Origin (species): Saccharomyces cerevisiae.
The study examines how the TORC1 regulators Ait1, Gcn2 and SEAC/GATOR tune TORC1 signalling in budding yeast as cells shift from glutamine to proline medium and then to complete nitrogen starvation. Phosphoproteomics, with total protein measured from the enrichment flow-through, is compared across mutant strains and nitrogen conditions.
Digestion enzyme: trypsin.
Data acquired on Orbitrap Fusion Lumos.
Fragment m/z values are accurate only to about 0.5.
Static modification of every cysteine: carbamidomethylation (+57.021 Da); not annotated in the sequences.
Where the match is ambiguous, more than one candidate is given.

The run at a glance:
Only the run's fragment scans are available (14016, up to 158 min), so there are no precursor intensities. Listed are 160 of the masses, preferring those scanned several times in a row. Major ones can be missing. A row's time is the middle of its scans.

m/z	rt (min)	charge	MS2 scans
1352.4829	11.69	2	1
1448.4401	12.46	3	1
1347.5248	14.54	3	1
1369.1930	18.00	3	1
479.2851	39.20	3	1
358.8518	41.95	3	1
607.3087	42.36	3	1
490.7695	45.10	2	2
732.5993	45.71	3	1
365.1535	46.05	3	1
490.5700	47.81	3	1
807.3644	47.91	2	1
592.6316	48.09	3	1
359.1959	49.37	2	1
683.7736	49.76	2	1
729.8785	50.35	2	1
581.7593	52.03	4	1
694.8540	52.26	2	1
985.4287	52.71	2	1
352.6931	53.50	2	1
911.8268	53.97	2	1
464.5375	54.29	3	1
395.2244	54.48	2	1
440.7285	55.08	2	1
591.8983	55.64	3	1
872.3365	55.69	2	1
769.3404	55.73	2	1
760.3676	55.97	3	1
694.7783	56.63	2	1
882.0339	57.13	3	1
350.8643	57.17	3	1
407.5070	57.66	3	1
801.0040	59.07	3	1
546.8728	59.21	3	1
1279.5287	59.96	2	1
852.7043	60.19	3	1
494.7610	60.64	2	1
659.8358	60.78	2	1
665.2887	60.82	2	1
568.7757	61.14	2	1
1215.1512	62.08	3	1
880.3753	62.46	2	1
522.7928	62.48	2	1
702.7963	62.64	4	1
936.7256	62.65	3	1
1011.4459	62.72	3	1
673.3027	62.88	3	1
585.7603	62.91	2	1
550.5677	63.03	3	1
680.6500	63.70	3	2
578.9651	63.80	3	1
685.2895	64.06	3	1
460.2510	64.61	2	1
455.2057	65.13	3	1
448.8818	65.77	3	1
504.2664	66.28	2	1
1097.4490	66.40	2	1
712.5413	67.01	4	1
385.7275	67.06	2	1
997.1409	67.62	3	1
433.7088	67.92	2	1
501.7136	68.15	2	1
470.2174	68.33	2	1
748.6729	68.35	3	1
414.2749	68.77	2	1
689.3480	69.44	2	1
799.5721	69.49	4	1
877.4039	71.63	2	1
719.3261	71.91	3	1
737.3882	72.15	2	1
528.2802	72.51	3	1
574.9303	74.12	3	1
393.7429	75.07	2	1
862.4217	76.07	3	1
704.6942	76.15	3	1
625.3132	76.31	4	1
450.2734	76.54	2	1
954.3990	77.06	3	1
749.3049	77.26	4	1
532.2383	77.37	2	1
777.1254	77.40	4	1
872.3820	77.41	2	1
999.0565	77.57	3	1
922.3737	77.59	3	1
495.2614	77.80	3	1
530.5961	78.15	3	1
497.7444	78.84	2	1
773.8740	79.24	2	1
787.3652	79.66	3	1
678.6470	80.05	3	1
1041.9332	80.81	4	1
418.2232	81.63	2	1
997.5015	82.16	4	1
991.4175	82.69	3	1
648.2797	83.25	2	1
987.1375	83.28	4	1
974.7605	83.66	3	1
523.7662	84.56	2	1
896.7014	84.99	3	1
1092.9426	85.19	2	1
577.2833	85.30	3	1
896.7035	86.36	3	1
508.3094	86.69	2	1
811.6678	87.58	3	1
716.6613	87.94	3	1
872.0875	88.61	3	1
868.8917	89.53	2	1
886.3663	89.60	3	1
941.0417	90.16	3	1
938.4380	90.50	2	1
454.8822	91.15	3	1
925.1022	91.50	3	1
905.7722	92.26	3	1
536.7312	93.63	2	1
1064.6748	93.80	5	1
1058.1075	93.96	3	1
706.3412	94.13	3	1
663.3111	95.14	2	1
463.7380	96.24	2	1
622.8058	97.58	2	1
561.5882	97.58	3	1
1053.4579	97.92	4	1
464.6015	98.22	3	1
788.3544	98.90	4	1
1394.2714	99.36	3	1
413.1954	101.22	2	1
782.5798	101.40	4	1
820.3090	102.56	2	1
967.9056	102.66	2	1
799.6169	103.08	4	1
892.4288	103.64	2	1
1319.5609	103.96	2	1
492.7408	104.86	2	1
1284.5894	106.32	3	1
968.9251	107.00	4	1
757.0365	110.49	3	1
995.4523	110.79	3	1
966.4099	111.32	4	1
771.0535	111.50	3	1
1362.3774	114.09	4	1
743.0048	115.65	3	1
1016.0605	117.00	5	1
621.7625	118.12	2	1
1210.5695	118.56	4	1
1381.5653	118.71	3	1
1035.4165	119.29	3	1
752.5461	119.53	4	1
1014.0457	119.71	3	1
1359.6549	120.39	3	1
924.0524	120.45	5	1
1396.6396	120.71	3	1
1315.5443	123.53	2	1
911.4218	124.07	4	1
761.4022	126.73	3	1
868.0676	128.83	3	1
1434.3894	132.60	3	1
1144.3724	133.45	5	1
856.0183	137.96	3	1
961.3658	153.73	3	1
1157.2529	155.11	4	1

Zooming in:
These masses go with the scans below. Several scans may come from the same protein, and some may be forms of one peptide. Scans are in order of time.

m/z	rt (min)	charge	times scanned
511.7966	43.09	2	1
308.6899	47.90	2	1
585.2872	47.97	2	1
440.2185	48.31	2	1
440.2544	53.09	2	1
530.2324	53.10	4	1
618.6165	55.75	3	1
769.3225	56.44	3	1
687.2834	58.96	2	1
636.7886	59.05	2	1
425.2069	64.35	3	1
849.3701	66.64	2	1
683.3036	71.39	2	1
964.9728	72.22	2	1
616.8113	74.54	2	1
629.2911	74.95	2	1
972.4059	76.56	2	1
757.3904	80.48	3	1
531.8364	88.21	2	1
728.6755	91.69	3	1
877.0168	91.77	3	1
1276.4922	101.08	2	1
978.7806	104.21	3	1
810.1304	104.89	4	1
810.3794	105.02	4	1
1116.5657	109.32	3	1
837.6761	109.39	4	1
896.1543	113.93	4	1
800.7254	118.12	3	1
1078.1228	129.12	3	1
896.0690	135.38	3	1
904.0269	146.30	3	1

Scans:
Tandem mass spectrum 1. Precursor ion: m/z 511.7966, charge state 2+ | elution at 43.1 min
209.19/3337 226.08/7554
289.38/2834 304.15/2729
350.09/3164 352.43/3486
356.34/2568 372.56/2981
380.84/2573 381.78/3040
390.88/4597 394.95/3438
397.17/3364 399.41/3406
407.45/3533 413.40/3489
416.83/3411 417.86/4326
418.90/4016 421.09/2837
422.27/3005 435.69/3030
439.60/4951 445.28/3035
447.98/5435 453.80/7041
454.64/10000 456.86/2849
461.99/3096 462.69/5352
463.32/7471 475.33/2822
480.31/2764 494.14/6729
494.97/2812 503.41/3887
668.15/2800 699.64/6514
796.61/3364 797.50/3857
Proposed peptide: KPS(ph)TLLRK
Probability correct: 25%
Next best: KPST(ph)LLRK, 10%
The peaks do not settle the modification site.
Source protein: AP-2 complex subunit beta (APL1, P27351), if the peptide is right
Peak labels under the best match:
226.08  b2
494.14  b4
447.98  y7²⁺
462.69  prec-H3PO4²⁺
797.50  y6
399.41  y6²⁺
494.97  b4 iso1
304.15  b5²⁺

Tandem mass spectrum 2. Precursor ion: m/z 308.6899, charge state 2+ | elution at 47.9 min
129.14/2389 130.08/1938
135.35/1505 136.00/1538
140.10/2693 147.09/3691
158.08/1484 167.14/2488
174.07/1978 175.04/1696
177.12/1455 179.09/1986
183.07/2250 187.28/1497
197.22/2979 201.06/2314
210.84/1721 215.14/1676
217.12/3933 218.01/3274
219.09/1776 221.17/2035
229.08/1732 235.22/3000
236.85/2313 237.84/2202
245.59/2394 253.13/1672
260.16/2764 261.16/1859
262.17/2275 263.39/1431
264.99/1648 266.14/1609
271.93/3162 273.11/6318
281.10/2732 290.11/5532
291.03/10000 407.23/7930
Proposed peptide: SVGIIGA
Probability correct: 85%
Source protein: Hexokinase-2 (HXK2, P04807)
Peak labels:
147.09  y2
260.16  y3
187.28  b2

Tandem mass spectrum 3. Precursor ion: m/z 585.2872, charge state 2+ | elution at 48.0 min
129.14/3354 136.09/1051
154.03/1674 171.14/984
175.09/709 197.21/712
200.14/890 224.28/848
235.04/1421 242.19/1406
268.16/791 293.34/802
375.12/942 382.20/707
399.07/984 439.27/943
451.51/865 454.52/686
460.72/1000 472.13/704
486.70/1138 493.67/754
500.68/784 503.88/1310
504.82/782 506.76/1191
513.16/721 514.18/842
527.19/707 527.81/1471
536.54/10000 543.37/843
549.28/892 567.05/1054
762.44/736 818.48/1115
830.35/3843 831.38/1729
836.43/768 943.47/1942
Proposed peptide: KIS(ph)QEEVTR
Probability correct: 90%
Next best: KISQEEVT(ph)R, 10%
The peaks do not settle the modification site.
Source protein: tRNA pseudouridine(38/39) synthase (DEG1, P31115)
Peak labels under the best match:
536.54  prec-H3PO4²⁺
830.35  y7-H3PO4
943.47  y8-H3PO4
831.38  y7-H3PO4 iso1
242.19  b2
439.27  b4-H3PO4
375.12  y3
224.28  b2-H2O
175.09  y1
472.13  y8-H3PO4²⁺

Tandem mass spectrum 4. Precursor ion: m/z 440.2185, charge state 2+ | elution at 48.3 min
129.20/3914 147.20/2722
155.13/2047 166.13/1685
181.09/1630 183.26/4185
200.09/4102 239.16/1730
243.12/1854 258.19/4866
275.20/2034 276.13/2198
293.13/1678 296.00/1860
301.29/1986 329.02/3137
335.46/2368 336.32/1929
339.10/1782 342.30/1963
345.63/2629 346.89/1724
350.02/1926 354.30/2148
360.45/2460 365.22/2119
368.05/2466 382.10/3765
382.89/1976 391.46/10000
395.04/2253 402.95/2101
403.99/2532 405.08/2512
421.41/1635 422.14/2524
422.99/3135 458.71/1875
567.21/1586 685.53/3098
Proposed peptide: no confident match

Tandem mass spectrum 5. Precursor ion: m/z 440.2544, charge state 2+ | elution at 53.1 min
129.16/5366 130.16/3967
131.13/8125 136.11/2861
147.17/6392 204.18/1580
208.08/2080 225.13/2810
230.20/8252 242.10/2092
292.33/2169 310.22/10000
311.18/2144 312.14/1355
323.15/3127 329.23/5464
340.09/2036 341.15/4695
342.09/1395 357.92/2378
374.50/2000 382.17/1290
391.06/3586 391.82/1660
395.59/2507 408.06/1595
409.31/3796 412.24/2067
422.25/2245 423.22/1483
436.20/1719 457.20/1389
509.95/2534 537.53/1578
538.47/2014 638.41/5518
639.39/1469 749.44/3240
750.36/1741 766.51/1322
Proposed peptide: LQTQVYK
Probability correct: 95%
Source protein: Small ribosomal subunit protein uS4A (RPS9A, O13516) (or a close relative)
Peak labels:
310.22  y2
147.17  y1
638.41  y5
129.16  y1-H2O
409.31  y3
136.11  immonium Y
225.13  b2-NH3
242.10  b2
639.39  y5 iso1
766.51  y6

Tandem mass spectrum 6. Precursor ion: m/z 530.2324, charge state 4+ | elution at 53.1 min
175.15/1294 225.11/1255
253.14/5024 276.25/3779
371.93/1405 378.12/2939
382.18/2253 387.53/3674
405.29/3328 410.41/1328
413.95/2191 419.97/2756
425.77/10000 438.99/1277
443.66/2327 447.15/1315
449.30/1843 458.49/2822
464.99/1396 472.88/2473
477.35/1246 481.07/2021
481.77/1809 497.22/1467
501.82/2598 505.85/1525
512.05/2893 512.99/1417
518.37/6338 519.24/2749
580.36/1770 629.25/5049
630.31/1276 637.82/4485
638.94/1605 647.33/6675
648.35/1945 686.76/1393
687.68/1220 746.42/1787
Proposed peptide: DHEAQS(ph)TRDHDVELETR
Probability correct: 65%
Next best: DHEAQST(ph)RDHDVELETR, 35%
The peaks do not settle the modification site.
Source protein: Probable transporter MCH4 (MCH4, Q08268)
Peak labels under the best match:
647.33  y5
518.37  y4
629.25  b10²⁺
253.14  b2
637.82  b11-H3PO4²⁺
276.25  y2
387.53  b10-H3PO4³⁺
405.29  y3
512.05  b9-H3PO4²⁺
519.24  y4 iso1
382.18  b3
648.35  y5 iso1
746.42  y6
580.36  b10-H3PO4²⁺
505.85  prec-H3PO4⁴⁺
686.76  b11²⁺
175.15  y1
225.11  a2

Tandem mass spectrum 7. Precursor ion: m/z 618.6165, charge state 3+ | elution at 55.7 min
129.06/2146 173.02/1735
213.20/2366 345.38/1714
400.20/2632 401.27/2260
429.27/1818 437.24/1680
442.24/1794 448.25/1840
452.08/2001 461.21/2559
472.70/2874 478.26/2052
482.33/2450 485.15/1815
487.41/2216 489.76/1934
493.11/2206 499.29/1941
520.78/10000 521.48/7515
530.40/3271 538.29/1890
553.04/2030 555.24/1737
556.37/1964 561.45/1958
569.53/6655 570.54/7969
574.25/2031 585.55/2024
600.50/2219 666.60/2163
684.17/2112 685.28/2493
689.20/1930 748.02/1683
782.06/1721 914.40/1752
Proposed peptide: FPNSQQPDSAGASS(ph)PKR
Probability correct: 70%
Next best: FPNSQQPDSAGAS(ph)SPKR, 15%
The peaks do not settle the modification site.
Source protein: SRP-independent targeting protein 1 (SND1, Q04007)
Peak labels under the best match:
569.53  y16³⁺
400.20  y3
685.28  b6-NH3
574.25  b5
429.27  b4-NH3
914.40  b8

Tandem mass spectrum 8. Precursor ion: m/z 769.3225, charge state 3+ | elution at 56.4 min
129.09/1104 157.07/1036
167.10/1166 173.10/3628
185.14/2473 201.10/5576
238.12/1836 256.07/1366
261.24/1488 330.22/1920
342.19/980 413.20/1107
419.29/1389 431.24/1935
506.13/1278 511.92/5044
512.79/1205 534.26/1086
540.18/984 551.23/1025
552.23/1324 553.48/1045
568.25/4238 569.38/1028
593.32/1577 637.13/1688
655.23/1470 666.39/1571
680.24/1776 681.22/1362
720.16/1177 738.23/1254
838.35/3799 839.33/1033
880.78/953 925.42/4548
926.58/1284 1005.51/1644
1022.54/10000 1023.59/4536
Proposed peptide: AEETPASSNEST(ph)PSASSSSSANK
Probability correct: 35%
Next best: AEETPAS(ph)SNESTPSASSSSSANK, 20%; AEETPASS(ph)NESTPSASSSSSANK, 20%; AEETPASSNES(ph)TPSASSSSSANK, 10%
The peaks do not settle the modification site.
Source protein: Suppressor protein SRP40 (SRP40, P32583)
Peak labels under the best match:
1022.54  y11
201.10  b2
511.92  y11²⁺
925.42  y10
838.35  y9
173.10  a2
431.24  b4
330.22  b3
680.24  y7
1005.51  y11-NH3
593.32  y6
261.24  y2
419.29  y4
552.23  b11²⁺
926.58  y10 iso1
413.20  b4-H2O
129.09  y1-H2O
553.48  y12-H3PO4²⁺
839.33  y9 iso1

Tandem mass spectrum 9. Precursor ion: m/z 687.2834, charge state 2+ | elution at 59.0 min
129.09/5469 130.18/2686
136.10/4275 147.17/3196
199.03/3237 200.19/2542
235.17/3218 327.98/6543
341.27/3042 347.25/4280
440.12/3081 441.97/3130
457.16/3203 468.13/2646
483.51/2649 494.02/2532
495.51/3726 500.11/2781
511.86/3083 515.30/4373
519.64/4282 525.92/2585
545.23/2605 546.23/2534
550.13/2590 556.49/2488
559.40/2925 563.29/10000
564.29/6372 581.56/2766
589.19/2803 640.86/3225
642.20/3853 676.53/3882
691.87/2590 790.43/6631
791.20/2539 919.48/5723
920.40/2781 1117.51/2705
Proposed peptide: ASS(ph)EENISEAEK
Probability correct: 70%
Next best: AS(ph)SEENISEAEK, 30%
The peaks do not settle the modification site.
Source protein: Eukaryotic initiation factor 4F subunit p150 (TIF4631, P39935)
Peak labels under the best match:
563.29  y5
790.43  y7
919.48  y8
129.09  y1-H2O
347.25  y3
676.53  y6
147.17  y1
559.40  y10-H3PO4²⁺
920.40  y8 iso1
1117.51  y10-H3PO4
545.23  y5-H2O

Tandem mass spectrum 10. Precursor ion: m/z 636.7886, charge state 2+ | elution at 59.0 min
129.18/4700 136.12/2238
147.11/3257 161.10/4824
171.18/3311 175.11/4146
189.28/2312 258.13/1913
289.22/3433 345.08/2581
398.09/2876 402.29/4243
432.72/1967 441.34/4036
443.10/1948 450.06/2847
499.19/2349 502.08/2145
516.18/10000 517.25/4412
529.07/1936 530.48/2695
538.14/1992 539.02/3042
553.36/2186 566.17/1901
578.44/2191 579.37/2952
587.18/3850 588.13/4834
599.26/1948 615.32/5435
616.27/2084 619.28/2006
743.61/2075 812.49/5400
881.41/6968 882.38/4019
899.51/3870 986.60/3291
Proposed peptide: TSSSS(ph)QVNLNR
Probability correct: 85%
Next best: TSS(ph)SSQVNLNR, 5%; TSSS(ph)SQVNLNR, 5%
The peaks do not settle the modification site.
Source protein: Carnitine O-acetyltransferase YAT2 (YAT2, P40017)
Peak labels under the best match:
516.18  y4
615.32  y5
812.49  y7-H3PO4
588.13  prec-H3PO4²⁺
161.10  a2
517.25  y4 iso1
402.29  y3
175.11  y1
899.51  y8-H3PO4
289.22  y2
171.18  b2-H2O
986.60  y9-H3PO4
345.08  b4-H2O
499.19  y8²⁺ or y4-NH3
189.28  b2
616.27  y5 iso1
743.61  y6
258.13  b3-H2O

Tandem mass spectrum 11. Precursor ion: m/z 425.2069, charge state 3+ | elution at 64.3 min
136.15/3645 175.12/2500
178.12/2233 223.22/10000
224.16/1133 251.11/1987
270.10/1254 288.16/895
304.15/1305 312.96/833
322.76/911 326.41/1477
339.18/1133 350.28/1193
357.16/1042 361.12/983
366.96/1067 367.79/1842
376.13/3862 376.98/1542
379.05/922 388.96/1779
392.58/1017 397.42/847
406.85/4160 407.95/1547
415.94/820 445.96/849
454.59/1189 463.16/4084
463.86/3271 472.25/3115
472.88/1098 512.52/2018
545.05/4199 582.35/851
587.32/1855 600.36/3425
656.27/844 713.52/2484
Proposed peptide: SYLRS(ph)PSVER
Probability correct: 95%
Source protein: Uncharacterized protein YGR237C (YGR237C, P50089)
Peak labels:
223.22  a2
545.05  y9-H3PO4²⁺
406.85  y7-H3PO4²⁺
136.15  immonium Y
175.12  y1
512.52  y8²⁺
251.11  b2
587.32  y5
304.15  y2

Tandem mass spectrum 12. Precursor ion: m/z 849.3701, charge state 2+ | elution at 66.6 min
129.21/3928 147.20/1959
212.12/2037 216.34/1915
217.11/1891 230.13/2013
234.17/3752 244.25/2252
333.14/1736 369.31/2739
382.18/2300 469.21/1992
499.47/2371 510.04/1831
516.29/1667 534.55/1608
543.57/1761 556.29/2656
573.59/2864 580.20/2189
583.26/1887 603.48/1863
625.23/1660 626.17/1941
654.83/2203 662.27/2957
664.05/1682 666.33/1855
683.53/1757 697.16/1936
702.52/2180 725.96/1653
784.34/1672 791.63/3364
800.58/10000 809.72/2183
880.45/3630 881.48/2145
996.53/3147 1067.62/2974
Proposed peptide: FPNSQQPDSAGASS(ph)PK
Probability correct: 70%
Next best: FPNSQQPDSAGAS(ph)SPK, 20%
The peaks do not settle the modification site.
Source protein: SRP-independent targeting protein 1 (SND1, Q04007)
Peak labels under the best match:
800.58  prec-H3PO4²⁺
129.21  y1-H2O
996.53  y10
556.29  b5-H2O
244.25  y2
702.52  b6
147.20  y1
626.17  y6
697.16  y7
784.34  y8

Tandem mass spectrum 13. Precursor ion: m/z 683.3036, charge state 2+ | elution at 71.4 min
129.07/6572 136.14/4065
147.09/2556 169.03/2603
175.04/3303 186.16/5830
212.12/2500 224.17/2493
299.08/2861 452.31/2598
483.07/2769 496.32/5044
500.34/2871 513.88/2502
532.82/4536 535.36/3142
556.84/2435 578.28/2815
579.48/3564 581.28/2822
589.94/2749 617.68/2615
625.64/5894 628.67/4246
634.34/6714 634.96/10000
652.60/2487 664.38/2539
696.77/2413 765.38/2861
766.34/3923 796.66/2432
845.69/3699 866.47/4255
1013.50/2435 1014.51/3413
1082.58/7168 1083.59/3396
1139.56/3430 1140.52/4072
Proposed peptide: KGS(ph)FTTELSCR
Probability correct: 99%
Source protein: Protein PSP1 (PSP1, P50896)
Peak labels:
1082.58  y9-H3PO4
634.34  prec-H3PO4²⁺
186.16  b2
866.47  y7
1139.56  y10-H3PO4
1083.59  y9-H3PO4 iso1
175.04  y1
535.36  y4
500.34  b4
765.38  y6
483.07  b4-NH3
169.03  b2-NH3
664.38  y5
1013.50  y8

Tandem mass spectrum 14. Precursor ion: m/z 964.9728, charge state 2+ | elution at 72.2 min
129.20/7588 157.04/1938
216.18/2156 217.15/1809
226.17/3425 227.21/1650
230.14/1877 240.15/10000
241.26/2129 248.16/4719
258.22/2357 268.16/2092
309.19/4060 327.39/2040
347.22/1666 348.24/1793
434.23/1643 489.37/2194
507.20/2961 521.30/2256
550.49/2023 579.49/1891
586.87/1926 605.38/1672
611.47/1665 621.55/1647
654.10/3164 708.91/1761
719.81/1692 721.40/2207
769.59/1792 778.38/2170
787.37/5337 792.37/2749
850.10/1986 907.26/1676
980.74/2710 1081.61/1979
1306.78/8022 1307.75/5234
Proposed peptide: EKS(ph)PTPQTSTASLSSVTK
Probability correct: 75%
Next best: EKSPT(ph)PQTSTASLSSVTK, 20%
The peaks do not settle the modification site.
Source protein: Polyphosphatidylinositol phosphatase INP53 (INP53, Q12271)
Peak labels under the best match:
240.15  b2-H2O
1306.78  y13
129.20  y1-H2O
787.37  y16-H3PO4²⁺
1307.75  y13 iso1
248.16  y2
654.10  y13²⁺
792.37  y8
980.74  y10
258.22  b2
521.30  y5
721.40  y7
1081.61  y11
230.14  a2 or y2-H2O
605.38  y12²⁺ or b5-H2O
347.22  y3
434.23  y4

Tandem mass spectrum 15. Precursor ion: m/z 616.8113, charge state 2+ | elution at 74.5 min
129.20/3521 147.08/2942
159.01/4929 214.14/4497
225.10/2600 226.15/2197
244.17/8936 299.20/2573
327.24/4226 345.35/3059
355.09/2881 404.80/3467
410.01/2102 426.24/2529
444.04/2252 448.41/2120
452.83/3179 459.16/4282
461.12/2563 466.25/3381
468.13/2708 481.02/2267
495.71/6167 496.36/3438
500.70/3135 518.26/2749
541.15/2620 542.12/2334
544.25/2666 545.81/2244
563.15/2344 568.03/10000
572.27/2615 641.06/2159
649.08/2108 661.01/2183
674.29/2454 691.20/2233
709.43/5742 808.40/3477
Proposed peptide: S(ph)GSIVHINTPK
Probability correct: 50%
Next best: SGS(ph)IVHINTPK, 50%
The peaks do not settle the modification site.
Source protein: L-threo-3-hydroxyaspartate ammonia-lyase (SRY1, P36007)
Peak labels under the best match:
568.03  prec-H3PO4²⁺
244.17  y2
709.43  y6
214.14  b3-H3PO4
459.16  y4
327.24  b4-H3PO4
129.20  y1-H2O
808.40  y7
404.80  y7²⁺
345.35  y3
147.08  y1
572.27  y5
225.10  b2
426.24  b5-H3PO4
563.15  b6-H3PO4

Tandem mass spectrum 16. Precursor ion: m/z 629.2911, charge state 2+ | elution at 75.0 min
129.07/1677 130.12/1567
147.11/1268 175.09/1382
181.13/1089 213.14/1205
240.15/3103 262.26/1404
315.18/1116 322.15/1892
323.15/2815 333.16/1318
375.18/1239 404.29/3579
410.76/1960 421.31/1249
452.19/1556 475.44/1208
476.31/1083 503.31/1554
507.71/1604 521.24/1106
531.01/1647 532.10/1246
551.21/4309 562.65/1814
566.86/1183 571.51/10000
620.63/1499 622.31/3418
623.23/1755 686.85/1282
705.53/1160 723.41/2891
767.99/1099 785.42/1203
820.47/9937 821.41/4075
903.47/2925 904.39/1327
Proposed peptide: QQT(ph)PTAFAASR
Probability correct: 99%
Source protein: Polyphosphatidylinositol phosphatase INP53 (INP53, Q12271)
Peak labels:
820.47  y8
551.21  y5
821.41  y8 iso1
404.29  y4
622.31  y6
240.15  b2-NH3
903.47  y9-H3PO4
723.41  y7
410.76  y8²⁺
623.23  y6 iso1
452.19  y9-H3PO4²⁺
262.26  y2
175.09  y1
904.39  y9-H3PO4 iso1
333.16  y3
315.18  y3-H2O

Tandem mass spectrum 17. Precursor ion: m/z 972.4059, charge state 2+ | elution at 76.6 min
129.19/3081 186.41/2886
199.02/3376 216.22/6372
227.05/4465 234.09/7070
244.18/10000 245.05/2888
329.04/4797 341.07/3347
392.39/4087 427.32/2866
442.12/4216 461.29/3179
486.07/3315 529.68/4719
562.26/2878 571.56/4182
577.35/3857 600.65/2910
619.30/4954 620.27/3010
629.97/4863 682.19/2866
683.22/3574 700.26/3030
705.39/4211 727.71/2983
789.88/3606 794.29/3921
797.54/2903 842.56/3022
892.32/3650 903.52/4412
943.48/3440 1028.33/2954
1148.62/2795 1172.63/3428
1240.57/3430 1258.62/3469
Proposed peptide: NEDT(ph)EQEDINNTNLSK
Probability correct: 95%
Source protein: Histidine permease (HIP1, P06775)
Peak labels:
244.18  b2
234.09  y2
216.22  a2
227.05  b2-NH3
903.52  y8
442.12  b4-H3PO4
943.48  b8-H3PO4
341.07  b3-H2O
461.29  y4
129.19  y1-H2O
797.54  b6
562.26  y5

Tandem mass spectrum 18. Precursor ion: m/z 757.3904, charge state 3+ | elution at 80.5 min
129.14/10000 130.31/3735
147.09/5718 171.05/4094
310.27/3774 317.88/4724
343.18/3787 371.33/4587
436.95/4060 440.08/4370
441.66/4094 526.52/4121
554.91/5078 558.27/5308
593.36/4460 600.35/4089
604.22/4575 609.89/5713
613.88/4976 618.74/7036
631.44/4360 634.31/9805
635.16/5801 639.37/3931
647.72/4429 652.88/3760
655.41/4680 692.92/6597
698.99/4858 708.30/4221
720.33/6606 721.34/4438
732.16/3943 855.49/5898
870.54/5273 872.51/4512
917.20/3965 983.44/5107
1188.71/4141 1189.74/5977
Proposed peptide: NIERDNLKPTENLPPS(ph)PVR via the M+1 peak
Probability correct: 80%
Source protein: CDC5 pindle pole body anchor protein 1 (CSA1, Q06616), if the peptide is right
Peak labels:
1189.74  y10
855.49  b7
983.44  b8
371.33  y3
708.30  y12²⁺
732.16  y6

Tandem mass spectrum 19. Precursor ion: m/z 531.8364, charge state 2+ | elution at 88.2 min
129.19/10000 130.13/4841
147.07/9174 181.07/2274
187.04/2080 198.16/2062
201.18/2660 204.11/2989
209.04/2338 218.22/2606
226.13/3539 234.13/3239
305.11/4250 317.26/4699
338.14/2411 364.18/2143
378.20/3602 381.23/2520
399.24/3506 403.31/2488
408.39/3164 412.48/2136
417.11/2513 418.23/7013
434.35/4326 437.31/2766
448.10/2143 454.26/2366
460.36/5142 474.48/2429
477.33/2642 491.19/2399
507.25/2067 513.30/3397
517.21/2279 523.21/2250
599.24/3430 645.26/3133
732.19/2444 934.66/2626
Proposed peptide: unknown

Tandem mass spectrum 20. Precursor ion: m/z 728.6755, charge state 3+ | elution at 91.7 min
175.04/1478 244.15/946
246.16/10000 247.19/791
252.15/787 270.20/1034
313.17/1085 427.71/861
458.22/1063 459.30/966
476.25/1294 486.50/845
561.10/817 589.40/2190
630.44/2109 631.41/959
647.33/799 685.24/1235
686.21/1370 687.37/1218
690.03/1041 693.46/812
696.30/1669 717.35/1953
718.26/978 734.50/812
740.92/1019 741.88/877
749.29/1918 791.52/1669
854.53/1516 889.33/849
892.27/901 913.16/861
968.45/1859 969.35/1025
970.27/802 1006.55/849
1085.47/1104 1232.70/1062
Proposed peptide: RSS(ph)YISDTLINHQMPDAR
Probability correct: 80%
Next best: RS(ph)SYISDTLINHQMPDAR, 15%
The peaks do not settle the modification site.
Source protein: Protein PSP1 (PSP1, P50896)
Peak labels under the best match:
246.16  y2
717.35  y6
749.29  y13²⁺ or b13-H3PO4²⁺
968.45  y8
696.30  prec-H3PO4³⁺
854.53  y7
175.04  y1
476.25  b4-H3PO4
1085.47  b9-H2O
313.17  b3-H3PO4
458.22  y4
1232.70  b11-H3PO4
969.35  y8 iso1
718.26  y6 iso1
244.15  b2
427.71  y7²⁺
889.33  b7
734.50  b12²⁺

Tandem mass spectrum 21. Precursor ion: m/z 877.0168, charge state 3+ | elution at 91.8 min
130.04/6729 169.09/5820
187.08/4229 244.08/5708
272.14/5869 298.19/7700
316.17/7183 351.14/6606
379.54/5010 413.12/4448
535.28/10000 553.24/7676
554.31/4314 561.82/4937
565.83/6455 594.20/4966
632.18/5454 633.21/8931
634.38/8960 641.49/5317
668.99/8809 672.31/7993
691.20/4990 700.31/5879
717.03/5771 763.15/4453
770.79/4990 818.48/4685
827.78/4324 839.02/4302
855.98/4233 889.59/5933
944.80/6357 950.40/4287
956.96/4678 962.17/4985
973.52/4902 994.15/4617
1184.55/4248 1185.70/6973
Proposed peptide: EGEVEPVDM(ox)Y(ph)T(ph)PDTAADEEARK via the M+1 peak
Probability correct: 60%
Next best: EGEVEPVDM(ox)YT(ph)PDT(ph)AADEEARK via the M+1 peak, 25%; EGEVEPVDM(ox)Y(ph)TPDT(ph)AADEEARK via the M+1 peak, 5%
The peaks do not settle the modification site.
Source protein: Pheromone alpha factor receptor (STE2, D6VTK4)
Peak labels under the best match:
316.17  b3
944.80  y15²⁺
889.59  y8
632.18  y5
641.49  b6
818.48  y7
187.08  b2

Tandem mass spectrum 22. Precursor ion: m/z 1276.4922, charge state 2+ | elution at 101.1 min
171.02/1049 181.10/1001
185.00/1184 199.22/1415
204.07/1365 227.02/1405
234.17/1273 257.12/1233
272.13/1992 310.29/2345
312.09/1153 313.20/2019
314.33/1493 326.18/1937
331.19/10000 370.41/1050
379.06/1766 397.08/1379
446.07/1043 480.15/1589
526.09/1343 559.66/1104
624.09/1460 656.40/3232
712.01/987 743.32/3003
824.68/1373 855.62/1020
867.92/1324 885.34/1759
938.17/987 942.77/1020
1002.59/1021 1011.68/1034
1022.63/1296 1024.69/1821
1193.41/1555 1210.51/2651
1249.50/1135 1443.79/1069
Proposed peptide: TST(ph)PETSEPES(ph)EEDESPIDPSK via the M+1 peak
Probability correct: 15%
Next best: TS(ph)TPETSEPES(ph)EEDESPIDPSK via the M+1 peak, 15%; TST(ph)PETSEPESEEDES(ph)PIDPSK via the M+1 peak, 10%; TST(ph)PETS(ph)EPESEEDESPIDPSK via the M+1 peak, 5%
The peaks do not settle the modification site.
Source protein: Uncharacterized protein YGR130C (YGR130C, P53278), if the peptide is right
Peak labels under the best match:
331.19  y3
656.40  y6
743.32  y7
313.20  y3-H2O
272.13  b3-H3PO4
885.34  a8
234.17  y2
1443.79  y13-H3PO4
171.02  b2-H2O
446.07  y4

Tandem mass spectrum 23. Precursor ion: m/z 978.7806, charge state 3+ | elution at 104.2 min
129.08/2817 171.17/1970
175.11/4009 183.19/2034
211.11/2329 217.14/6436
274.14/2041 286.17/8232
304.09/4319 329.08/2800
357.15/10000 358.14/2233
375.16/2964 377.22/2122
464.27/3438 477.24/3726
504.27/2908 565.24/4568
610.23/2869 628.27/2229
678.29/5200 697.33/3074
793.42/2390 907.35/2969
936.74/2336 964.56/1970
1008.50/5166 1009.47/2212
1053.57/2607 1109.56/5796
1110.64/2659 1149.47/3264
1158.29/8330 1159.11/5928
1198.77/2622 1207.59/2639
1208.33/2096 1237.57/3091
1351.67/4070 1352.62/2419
Proposed peptide: TDSAFPLSSKDS(ph)PGINQTTNDITSSDR
Probability correct: 90%
Next best: TDSAFPLSS(ph)KDSPGINQTTNDITSSDR, 5%
The peaks do not settle the modification site.
Source protein: Histidine permease (HIP1, P06775)
Peak labels under the best match:
357.15  b4-H2O
1158.29  y22-H3PO4²⁺ or y21²⁺
286.17  b3-H2O
217.14  b2
1109.56  y10
678.29  y6
1008.50  y9
565.24  y5
304.09  b3
1351.67  y12
175.11  y1
464.27  y4
1149.47  b11
1237.57  y11
907.35  y8
375.16  b4
504.27  b5-H2O
1110.64  y10 iso1
1352.62  y12 iso1
793.42  y7
358.14  b4-H2O iso1
1009.47  y9 iso1
377.22  y3

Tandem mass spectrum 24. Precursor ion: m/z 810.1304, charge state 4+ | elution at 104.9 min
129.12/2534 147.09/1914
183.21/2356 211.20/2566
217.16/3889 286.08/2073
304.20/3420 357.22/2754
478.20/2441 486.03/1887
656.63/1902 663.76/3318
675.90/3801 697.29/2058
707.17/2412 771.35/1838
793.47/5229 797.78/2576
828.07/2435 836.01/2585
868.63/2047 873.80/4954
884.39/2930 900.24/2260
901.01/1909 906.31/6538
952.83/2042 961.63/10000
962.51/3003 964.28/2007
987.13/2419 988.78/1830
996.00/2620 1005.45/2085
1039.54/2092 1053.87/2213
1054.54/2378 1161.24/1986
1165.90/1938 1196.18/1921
Relative to scan 23, this peptide measures about 303.17 Da heavier. Shared peaks include that scan's b2. Moved by the same mass: that scan's y1 to 478.20 (y3 here), y5 to 868.63 (y7 here).
Proposed peptide: TDSAFPLSSKDS(ph)PGINQTTNDITSSDRFR
Probability correct: 90%
Next best: TDSAFPLSS(ph)KDSPGINQTTNDITSSDRFR, 5%
The peaks do not settle the modification site.
Source protein: Histidine permease (HIP1, P06775)
Peak labels under the best match:
961.63  y17²⁺
906.31  b9 or y24³⁺
873.80  y23³⁺ or y24-H3PO4³⁺
217.16  b2
304.20  b3 or y2-H2O
884.39  y15²⁺
357.22  b4-H2O
996.00  y18-H3PO4²⁺
478.20  y3
828.07  y14²⁺
707.17  y12²⁺ or b13²⁺
1005.45  b19-H2O²⁺
286.08  b3-H2O
697.29  y18³⁺
868.63  y7
964.28  b18²⁺
1161.24  y21-H3PO4²⁺
656.63  y11²⁺

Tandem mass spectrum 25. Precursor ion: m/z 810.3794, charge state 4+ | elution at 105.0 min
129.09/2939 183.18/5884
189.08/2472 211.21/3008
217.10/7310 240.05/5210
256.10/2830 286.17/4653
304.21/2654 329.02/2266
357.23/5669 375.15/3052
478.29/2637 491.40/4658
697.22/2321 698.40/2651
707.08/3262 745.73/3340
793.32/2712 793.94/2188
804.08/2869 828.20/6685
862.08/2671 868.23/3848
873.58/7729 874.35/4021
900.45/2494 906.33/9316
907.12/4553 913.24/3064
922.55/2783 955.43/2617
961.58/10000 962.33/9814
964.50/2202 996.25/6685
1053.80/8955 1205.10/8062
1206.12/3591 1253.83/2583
Proposed peptide: TDSAFPLSSKDS(ph)PGINQTTNDITSSDRFR via the M+1 peak
Probability correct: 90%
Source protein: Histidine permease (HIP1, P06775)
Peak labels:
961.58  y17²⁺
906.33  b9 or y24³⁺
217.10  b2
828.20  y14²⁺
491.40  y8²⁺
286.17  b3-H2O
868.23  y7
707.08  y12²⁺ or b13²⁺
913.24  y16²⁺ or b17²⁺
375.15  b4
922.55  y25-H3PO4³⁺
304.21  b3 or y2-H2O
478.29  y3
1253.83  y22²⁺
900.45  y24-H2O³⁺ or y24-NH3³⁺
189.08  a2
697.22  y18³⁺

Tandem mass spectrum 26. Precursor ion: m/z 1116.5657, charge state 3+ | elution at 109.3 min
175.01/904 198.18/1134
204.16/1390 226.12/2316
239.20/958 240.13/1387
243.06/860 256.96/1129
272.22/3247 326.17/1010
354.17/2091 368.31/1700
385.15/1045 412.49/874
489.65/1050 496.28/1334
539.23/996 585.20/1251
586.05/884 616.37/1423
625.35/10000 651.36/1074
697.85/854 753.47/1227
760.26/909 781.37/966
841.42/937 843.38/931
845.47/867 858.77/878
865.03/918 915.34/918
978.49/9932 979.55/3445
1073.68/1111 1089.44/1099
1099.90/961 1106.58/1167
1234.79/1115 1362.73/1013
Proposed peptide: NTQPVASFNPSLPTFQQQQQQPQQPQQPR
Probability correct: 90%
Source protein: Protein PSP1 (PSP1, P50896)
Peak labels:
625.35  y5
978.49  y8
979.55  y8 iso1
272.22  y2
753.47  y6
1106.58  y9
198.18  b2-H2O
1362.73  y11
326.17  b3-H2O
845.47  b8

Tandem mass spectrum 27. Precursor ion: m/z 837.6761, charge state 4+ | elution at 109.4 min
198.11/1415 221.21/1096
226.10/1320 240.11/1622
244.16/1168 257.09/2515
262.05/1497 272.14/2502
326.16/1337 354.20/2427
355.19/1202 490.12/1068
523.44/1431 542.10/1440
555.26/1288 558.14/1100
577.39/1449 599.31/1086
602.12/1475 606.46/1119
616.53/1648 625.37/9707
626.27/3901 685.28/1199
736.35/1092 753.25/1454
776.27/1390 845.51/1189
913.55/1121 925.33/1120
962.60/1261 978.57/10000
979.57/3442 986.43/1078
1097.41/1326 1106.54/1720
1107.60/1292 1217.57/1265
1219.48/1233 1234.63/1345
Same neutral mass as scan 26, in a different charge state and at about the same time. Recurring here: scan 26's b8, y2, y5, y6, y8 and y9.
Proposed peptide: NTQPVASFNPSLPTFQQQQQQPQQPQQPR
Probability correct: 90%
Source protein: Protein PSP1 (PSP1, P50896)
Peak labels:
978.57  y8
625.37  y5
626.27  y5 iso1
979.57  y8 iso1
272.14  y2
1106.54  y9
753.25  y6
198.11  b2-H2O
1234.63  y10
326.16  b3-H2O
1107.60  y9 iso1
1217.57  y10-NH3
845.51  b8
221.21  b4²⁺
736.35  y6-NH3

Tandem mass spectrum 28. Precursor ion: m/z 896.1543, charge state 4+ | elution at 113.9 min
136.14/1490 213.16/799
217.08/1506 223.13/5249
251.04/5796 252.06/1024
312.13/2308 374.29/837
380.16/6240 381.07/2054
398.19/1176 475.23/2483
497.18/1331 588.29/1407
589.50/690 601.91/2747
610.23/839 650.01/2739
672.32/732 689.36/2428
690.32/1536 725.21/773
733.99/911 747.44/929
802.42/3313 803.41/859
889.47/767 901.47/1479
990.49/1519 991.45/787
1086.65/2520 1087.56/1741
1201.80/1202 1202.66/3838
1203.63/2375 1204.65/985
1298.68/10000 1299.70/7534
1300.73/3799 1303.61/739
Proposed peptide: IGPFADASYKEGEVEPVDMYT(ph)PDTAADEEARK
Probability correct: 30%
Next best: IGPFADAS(ph)YKEGEVEPVDMYTPDTAADEEARK, 25%; IGPFADASY(ph)KEGEVEPVDMYTPDTAADEEARK, 20%; IGPFADASYKEGEVEPVDMY(ph)TPDTAADEEARK, 15%
The peaks do not settle the modification site.
Source protein: Pheromone alpha factor receptor (STE2, D6VTK4)
Peak labels under the best match:
380.16  b8²⁺
1202.66  y11
601.91  y11²⁺
1203.63  y11 iso1
990.49  y9
136.14  immonium Y
1201.80  y21²⁺
747.44  y6
374.29  y3
991.45  y9 iso1
725.21  y13-H3PO4²⁺
889.47  y8
672.32  b7

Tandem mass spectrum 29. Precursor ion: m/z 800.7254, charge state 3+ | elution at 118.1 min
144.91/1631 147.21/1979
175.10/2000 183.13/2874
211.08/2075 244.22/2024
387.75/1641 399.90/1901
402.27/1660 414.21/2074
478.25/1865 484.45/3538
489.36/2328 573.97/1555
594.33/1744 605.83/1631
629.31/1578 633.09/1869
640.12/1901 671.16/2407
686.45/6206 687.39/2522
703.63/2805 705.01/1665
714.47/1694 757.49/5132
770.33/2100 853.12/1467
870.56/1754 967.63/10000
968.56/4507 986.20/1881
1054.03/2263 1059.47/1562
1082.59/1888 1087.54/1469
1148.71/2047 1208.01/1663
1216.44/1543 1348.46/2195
Proposed peptide: LNDNSNNSGSDTVDPLAGLNNLR
Probability correct: 90%
Source protein: Protein PSP1 (PSP1, P50896)
Peak labels:
967.63  y9
686.45  y6
757.49  y7
968.56  y9 iso1
484.45  y9²⁺
687.39  y6 iso1
211.08  b2-NH3
175.10  y1
1082.59  y10
633.09  y12-H2O²⁺
870.56  y8
402.27  y3
144.91  y2²⁺
629.31  y5

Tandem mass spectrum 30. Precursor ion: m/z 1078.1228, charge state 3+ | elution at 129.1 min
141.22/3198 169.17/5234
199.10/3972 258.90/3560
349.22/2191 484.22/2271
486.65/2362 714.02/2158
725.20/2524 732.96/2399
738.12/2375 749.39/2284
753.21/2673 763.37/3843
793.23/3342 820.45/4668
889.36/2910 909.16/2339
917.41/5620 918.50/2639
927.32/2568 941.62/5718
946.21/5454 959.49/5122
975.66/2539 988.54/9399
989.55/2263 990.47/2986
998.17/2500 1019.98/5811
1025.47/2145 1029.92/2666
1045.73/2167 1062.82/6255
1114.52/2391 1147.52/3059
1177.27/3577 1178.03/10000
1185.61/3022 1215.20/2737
Proposed peptide: APPPKEEPAAPTS(ph)TATNM(ox)FSALM(ox)GESDDEE
Probability correct: 15%
Next best: APPPKEEPAAPTSTATNM(ox)FS(ph)ALM(ox)GESDDEE, 10%; APPPKEEPAAPT(ph)STATNM(ox)FSALM(ox)GESDDEE, 10%; APPPKEEPAAPTST(ph)ATNM(ox)FSALM(ox)GESDDEE, 10%
The peaks do not settle the modification site.
Source protein: Eukaryotic initiation factor 4F subunit p150 (TIF4631, P39935), if the peptide is right
Peak labels under the best match:
1178.03  b23-H3PO4²⁺
988.54  b10
917.41  b9
169.17  b2
763.37  b15²⁺
141.22  a2
918.50  b9 iso1
927.32  y8
909.16  y8-H2O
749.39  b7
989.55  b10 iso1
1045.73  prec-H3PO4³⁺

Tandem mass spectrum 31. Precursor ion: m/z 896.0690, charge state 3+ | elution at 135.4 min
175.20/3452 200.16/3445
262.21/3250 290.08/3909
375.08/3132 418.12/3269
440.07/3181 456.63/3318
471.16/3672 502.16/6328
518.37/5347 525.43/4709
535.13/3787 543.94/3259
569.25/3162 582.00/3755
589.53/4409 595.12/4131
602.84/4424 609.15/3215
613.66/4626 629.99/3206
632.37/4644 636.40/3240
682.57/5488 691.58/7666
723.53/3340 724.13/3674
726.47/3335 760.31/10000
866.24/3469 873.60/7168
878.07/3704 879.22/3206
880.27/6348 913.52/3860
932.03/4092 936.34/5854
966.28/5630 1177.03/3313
Proposed peptide: T(ph)PSNDELVYDELNNQINEVQDR via the M+1 peak
Probability correct: 60%
Next best: TPS(ph)NDELVYDELNNQINEVQDR via the M+1 peak, 30%
The peaks do not settle the modification site.
Source protein: SRP-independent targeting protein 1 (SND1, Q04007)
Peak labels under the best match:
760.31  y6
936.34  b8
595.12  b5
290.08  y2
724.13  b6
175.20  y1
418.12  y3

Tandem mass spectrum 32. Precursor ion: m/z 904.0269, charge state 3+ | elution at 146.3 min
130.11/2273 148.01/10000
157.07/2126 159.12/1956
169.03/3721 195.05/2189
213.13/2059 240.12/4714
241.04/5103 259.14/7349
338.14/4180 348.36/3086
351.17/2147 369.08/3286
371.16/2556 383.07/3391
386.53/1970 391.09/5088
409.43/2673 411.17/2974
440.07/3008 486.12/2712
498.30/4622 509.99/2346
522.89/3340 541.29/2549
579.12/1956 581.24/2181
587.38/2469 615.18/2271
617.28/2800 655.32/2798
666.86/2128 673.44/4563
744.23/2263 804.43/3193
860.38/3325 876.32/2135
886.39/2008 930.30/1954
Proposed peptide: EEPAAPTSTATNMFSALMGES(ph)DDEE
Probability correct: 45%
Source protein: Eukaryotic initiation factor 4F subunit p150 (TIF4631, P39935), if the peptide is right
Peak labels:
148.01  y1
259.14  b2
498.30  b5
338.14  b3-H2O
860.38  y7 or b17²⁺
130.11  y1-H2O or b2²⁺

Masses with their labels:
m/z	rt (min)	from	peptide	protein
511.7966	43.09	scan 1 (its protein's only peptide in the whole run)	KPS(ph)TLLRK (only a guess)	APL1, if the peptide is right (rests on one peptide)
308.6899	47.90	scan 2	SVGIIGA	HXK2
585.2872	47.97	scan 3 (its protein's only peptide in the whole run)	KIS(ph)QEEVTR (site uncertain)	DEG1 (rests on one peptide)
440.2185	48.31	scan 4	not assigned	-
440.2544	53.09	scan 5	LQTQVYK	RPS9A (or a close relative)
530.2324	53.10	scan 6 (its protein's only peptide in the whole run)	DHEAQS(ph)TRDHDVELETR (site uncertain)	MCH4 (rests on one peptide)
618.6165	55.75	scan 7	FPNSQQPDSAGASS(ph)PKR (site uncertain)	SND1
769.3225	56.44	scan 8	AEETPASSNEST(ph)PSASSSSSANK (site uncertain)	SRP40
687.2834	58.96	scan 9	ASS(ph)EENISEAEK (site uncertain)	TIF4631
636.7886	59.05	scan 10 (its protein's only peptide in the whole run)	TSSSS(ph)QVNLNR (site uncertain)	YAT2 (rests on one peptide)
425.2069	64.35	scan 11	SYLRS(ph)PSVER	YGR237C
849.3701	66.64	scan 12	FPNSQQPDSAGASS(ph)PK (site uncertain)	SND1
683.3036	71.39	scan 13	KGS(ph)FTTELSCR	PSP1
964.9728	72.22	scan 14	EKS(ph)PTPQTSTASLSSVTK (site uncertain)	INP53
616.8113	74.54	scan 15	S(ph)GSIVHINTPK (site uncertain)	SRY1
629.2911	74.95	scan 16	QQT(ph)PTAFAASR	INP53
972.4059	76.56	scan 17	NEDT(ph)EQEDINNTNLSK	HIP1
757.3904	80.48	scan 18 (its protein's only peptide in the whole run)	NIERDNLKPTENLPPS(ph)PVR via the M+1 peak (uncertain)	CSA1, if the peptide is right (rests on one peptide)
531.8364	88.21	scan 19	not assigned	-
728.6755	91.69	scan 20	RSS(ph)YISDTLINHQMPDAR (site uncertain)	PSP1
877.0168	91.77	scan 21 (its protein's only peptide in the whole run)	EGEVEPVDM(ox)Y(ph)T(ph)PDTAADEEARK via the M+1 peak (site uncertain)	STE2 (rests on one peptide)
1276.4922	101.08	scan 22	TST(ph)PETSEPES(ph)EEDESPIDPSK via the M+1 peak (only a guess)	YGR130C, if the peptide is right
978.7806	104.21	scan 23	TDSAFPLSSKDS(ph)PGINQTTNDITSSDR (site uncertain)	HIP1
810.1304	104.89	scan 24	TDSAFPLSSKDS(ph)PGINQTTNDITSSDRFR (site uncertain)	HIP1
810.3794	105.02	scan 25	TDSAFPLSSKDS(ph)PGINQTTNDITSSDRFR via the M+1 peak	HIP1
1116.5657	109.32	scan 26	NTQPVASFNPSLPTFQQQQQQPQQPQQPR	PSP1
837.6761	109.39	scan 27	NTQPVASFNPSLPTFQQQQQQPQQPQQPR	PSP1
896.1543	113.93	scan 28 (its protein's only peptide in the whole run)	IGPFADASYKEGEVEPVDMYT(ph)PDTAADEEARK (site uncertain)	STE2 (rests on one peptide)
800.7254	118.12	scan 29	LNDNSNNSGSDTVDPLAGLNNLR	PSP1
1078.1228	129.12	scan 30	APPPKEEPAAPTS(ph)TATNM(ox)FSALM(ox)GESDDEE (only a guess)	TIF4631, if the peptide is right
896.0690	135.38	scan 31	T(ph)PSNDELVYDELNNQINEVQDR via the M+1 peak (site uncertain)	SND1
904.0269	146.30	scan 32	EEPAAPTSTATNMFSALMGES(ph)DDEE (only a guess)	TIF4631, if the peptide is right

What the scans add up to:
- Scans 7, 12 and 31: 3 peptides of SRP-independent targeting protein 1 (SND1, Q04007). These scans cover residues 410-431 and 556-572 of its 877 residues.
- Scans 13, 20, 26, 27 and 29: 4 peptides of Protein PSP1 (PSP1, P50896). These scans cover residues 42-64, 236-253, 333-361 and 518-528 of its 841 residues.
- Scans 14 and 16: 2 peptides of Polyphosphatidylinositol phosphatase INP53 (INP53, Q12271). These scans cover residues 984-1001 and 1059-1069 of its 1107 residues.
- Scans 17, 23, 24 and 25: 3 peptides of Histidine permease (HIP1, P06775). These scans cover residues 43-71 and 73-88 of its 603 residues.
- Scans 21 and 28: 2 peptides of Pheromone alpha factor receptor (STE2, D6VTK4). These scans cover residues 391-422 of its 431 residues.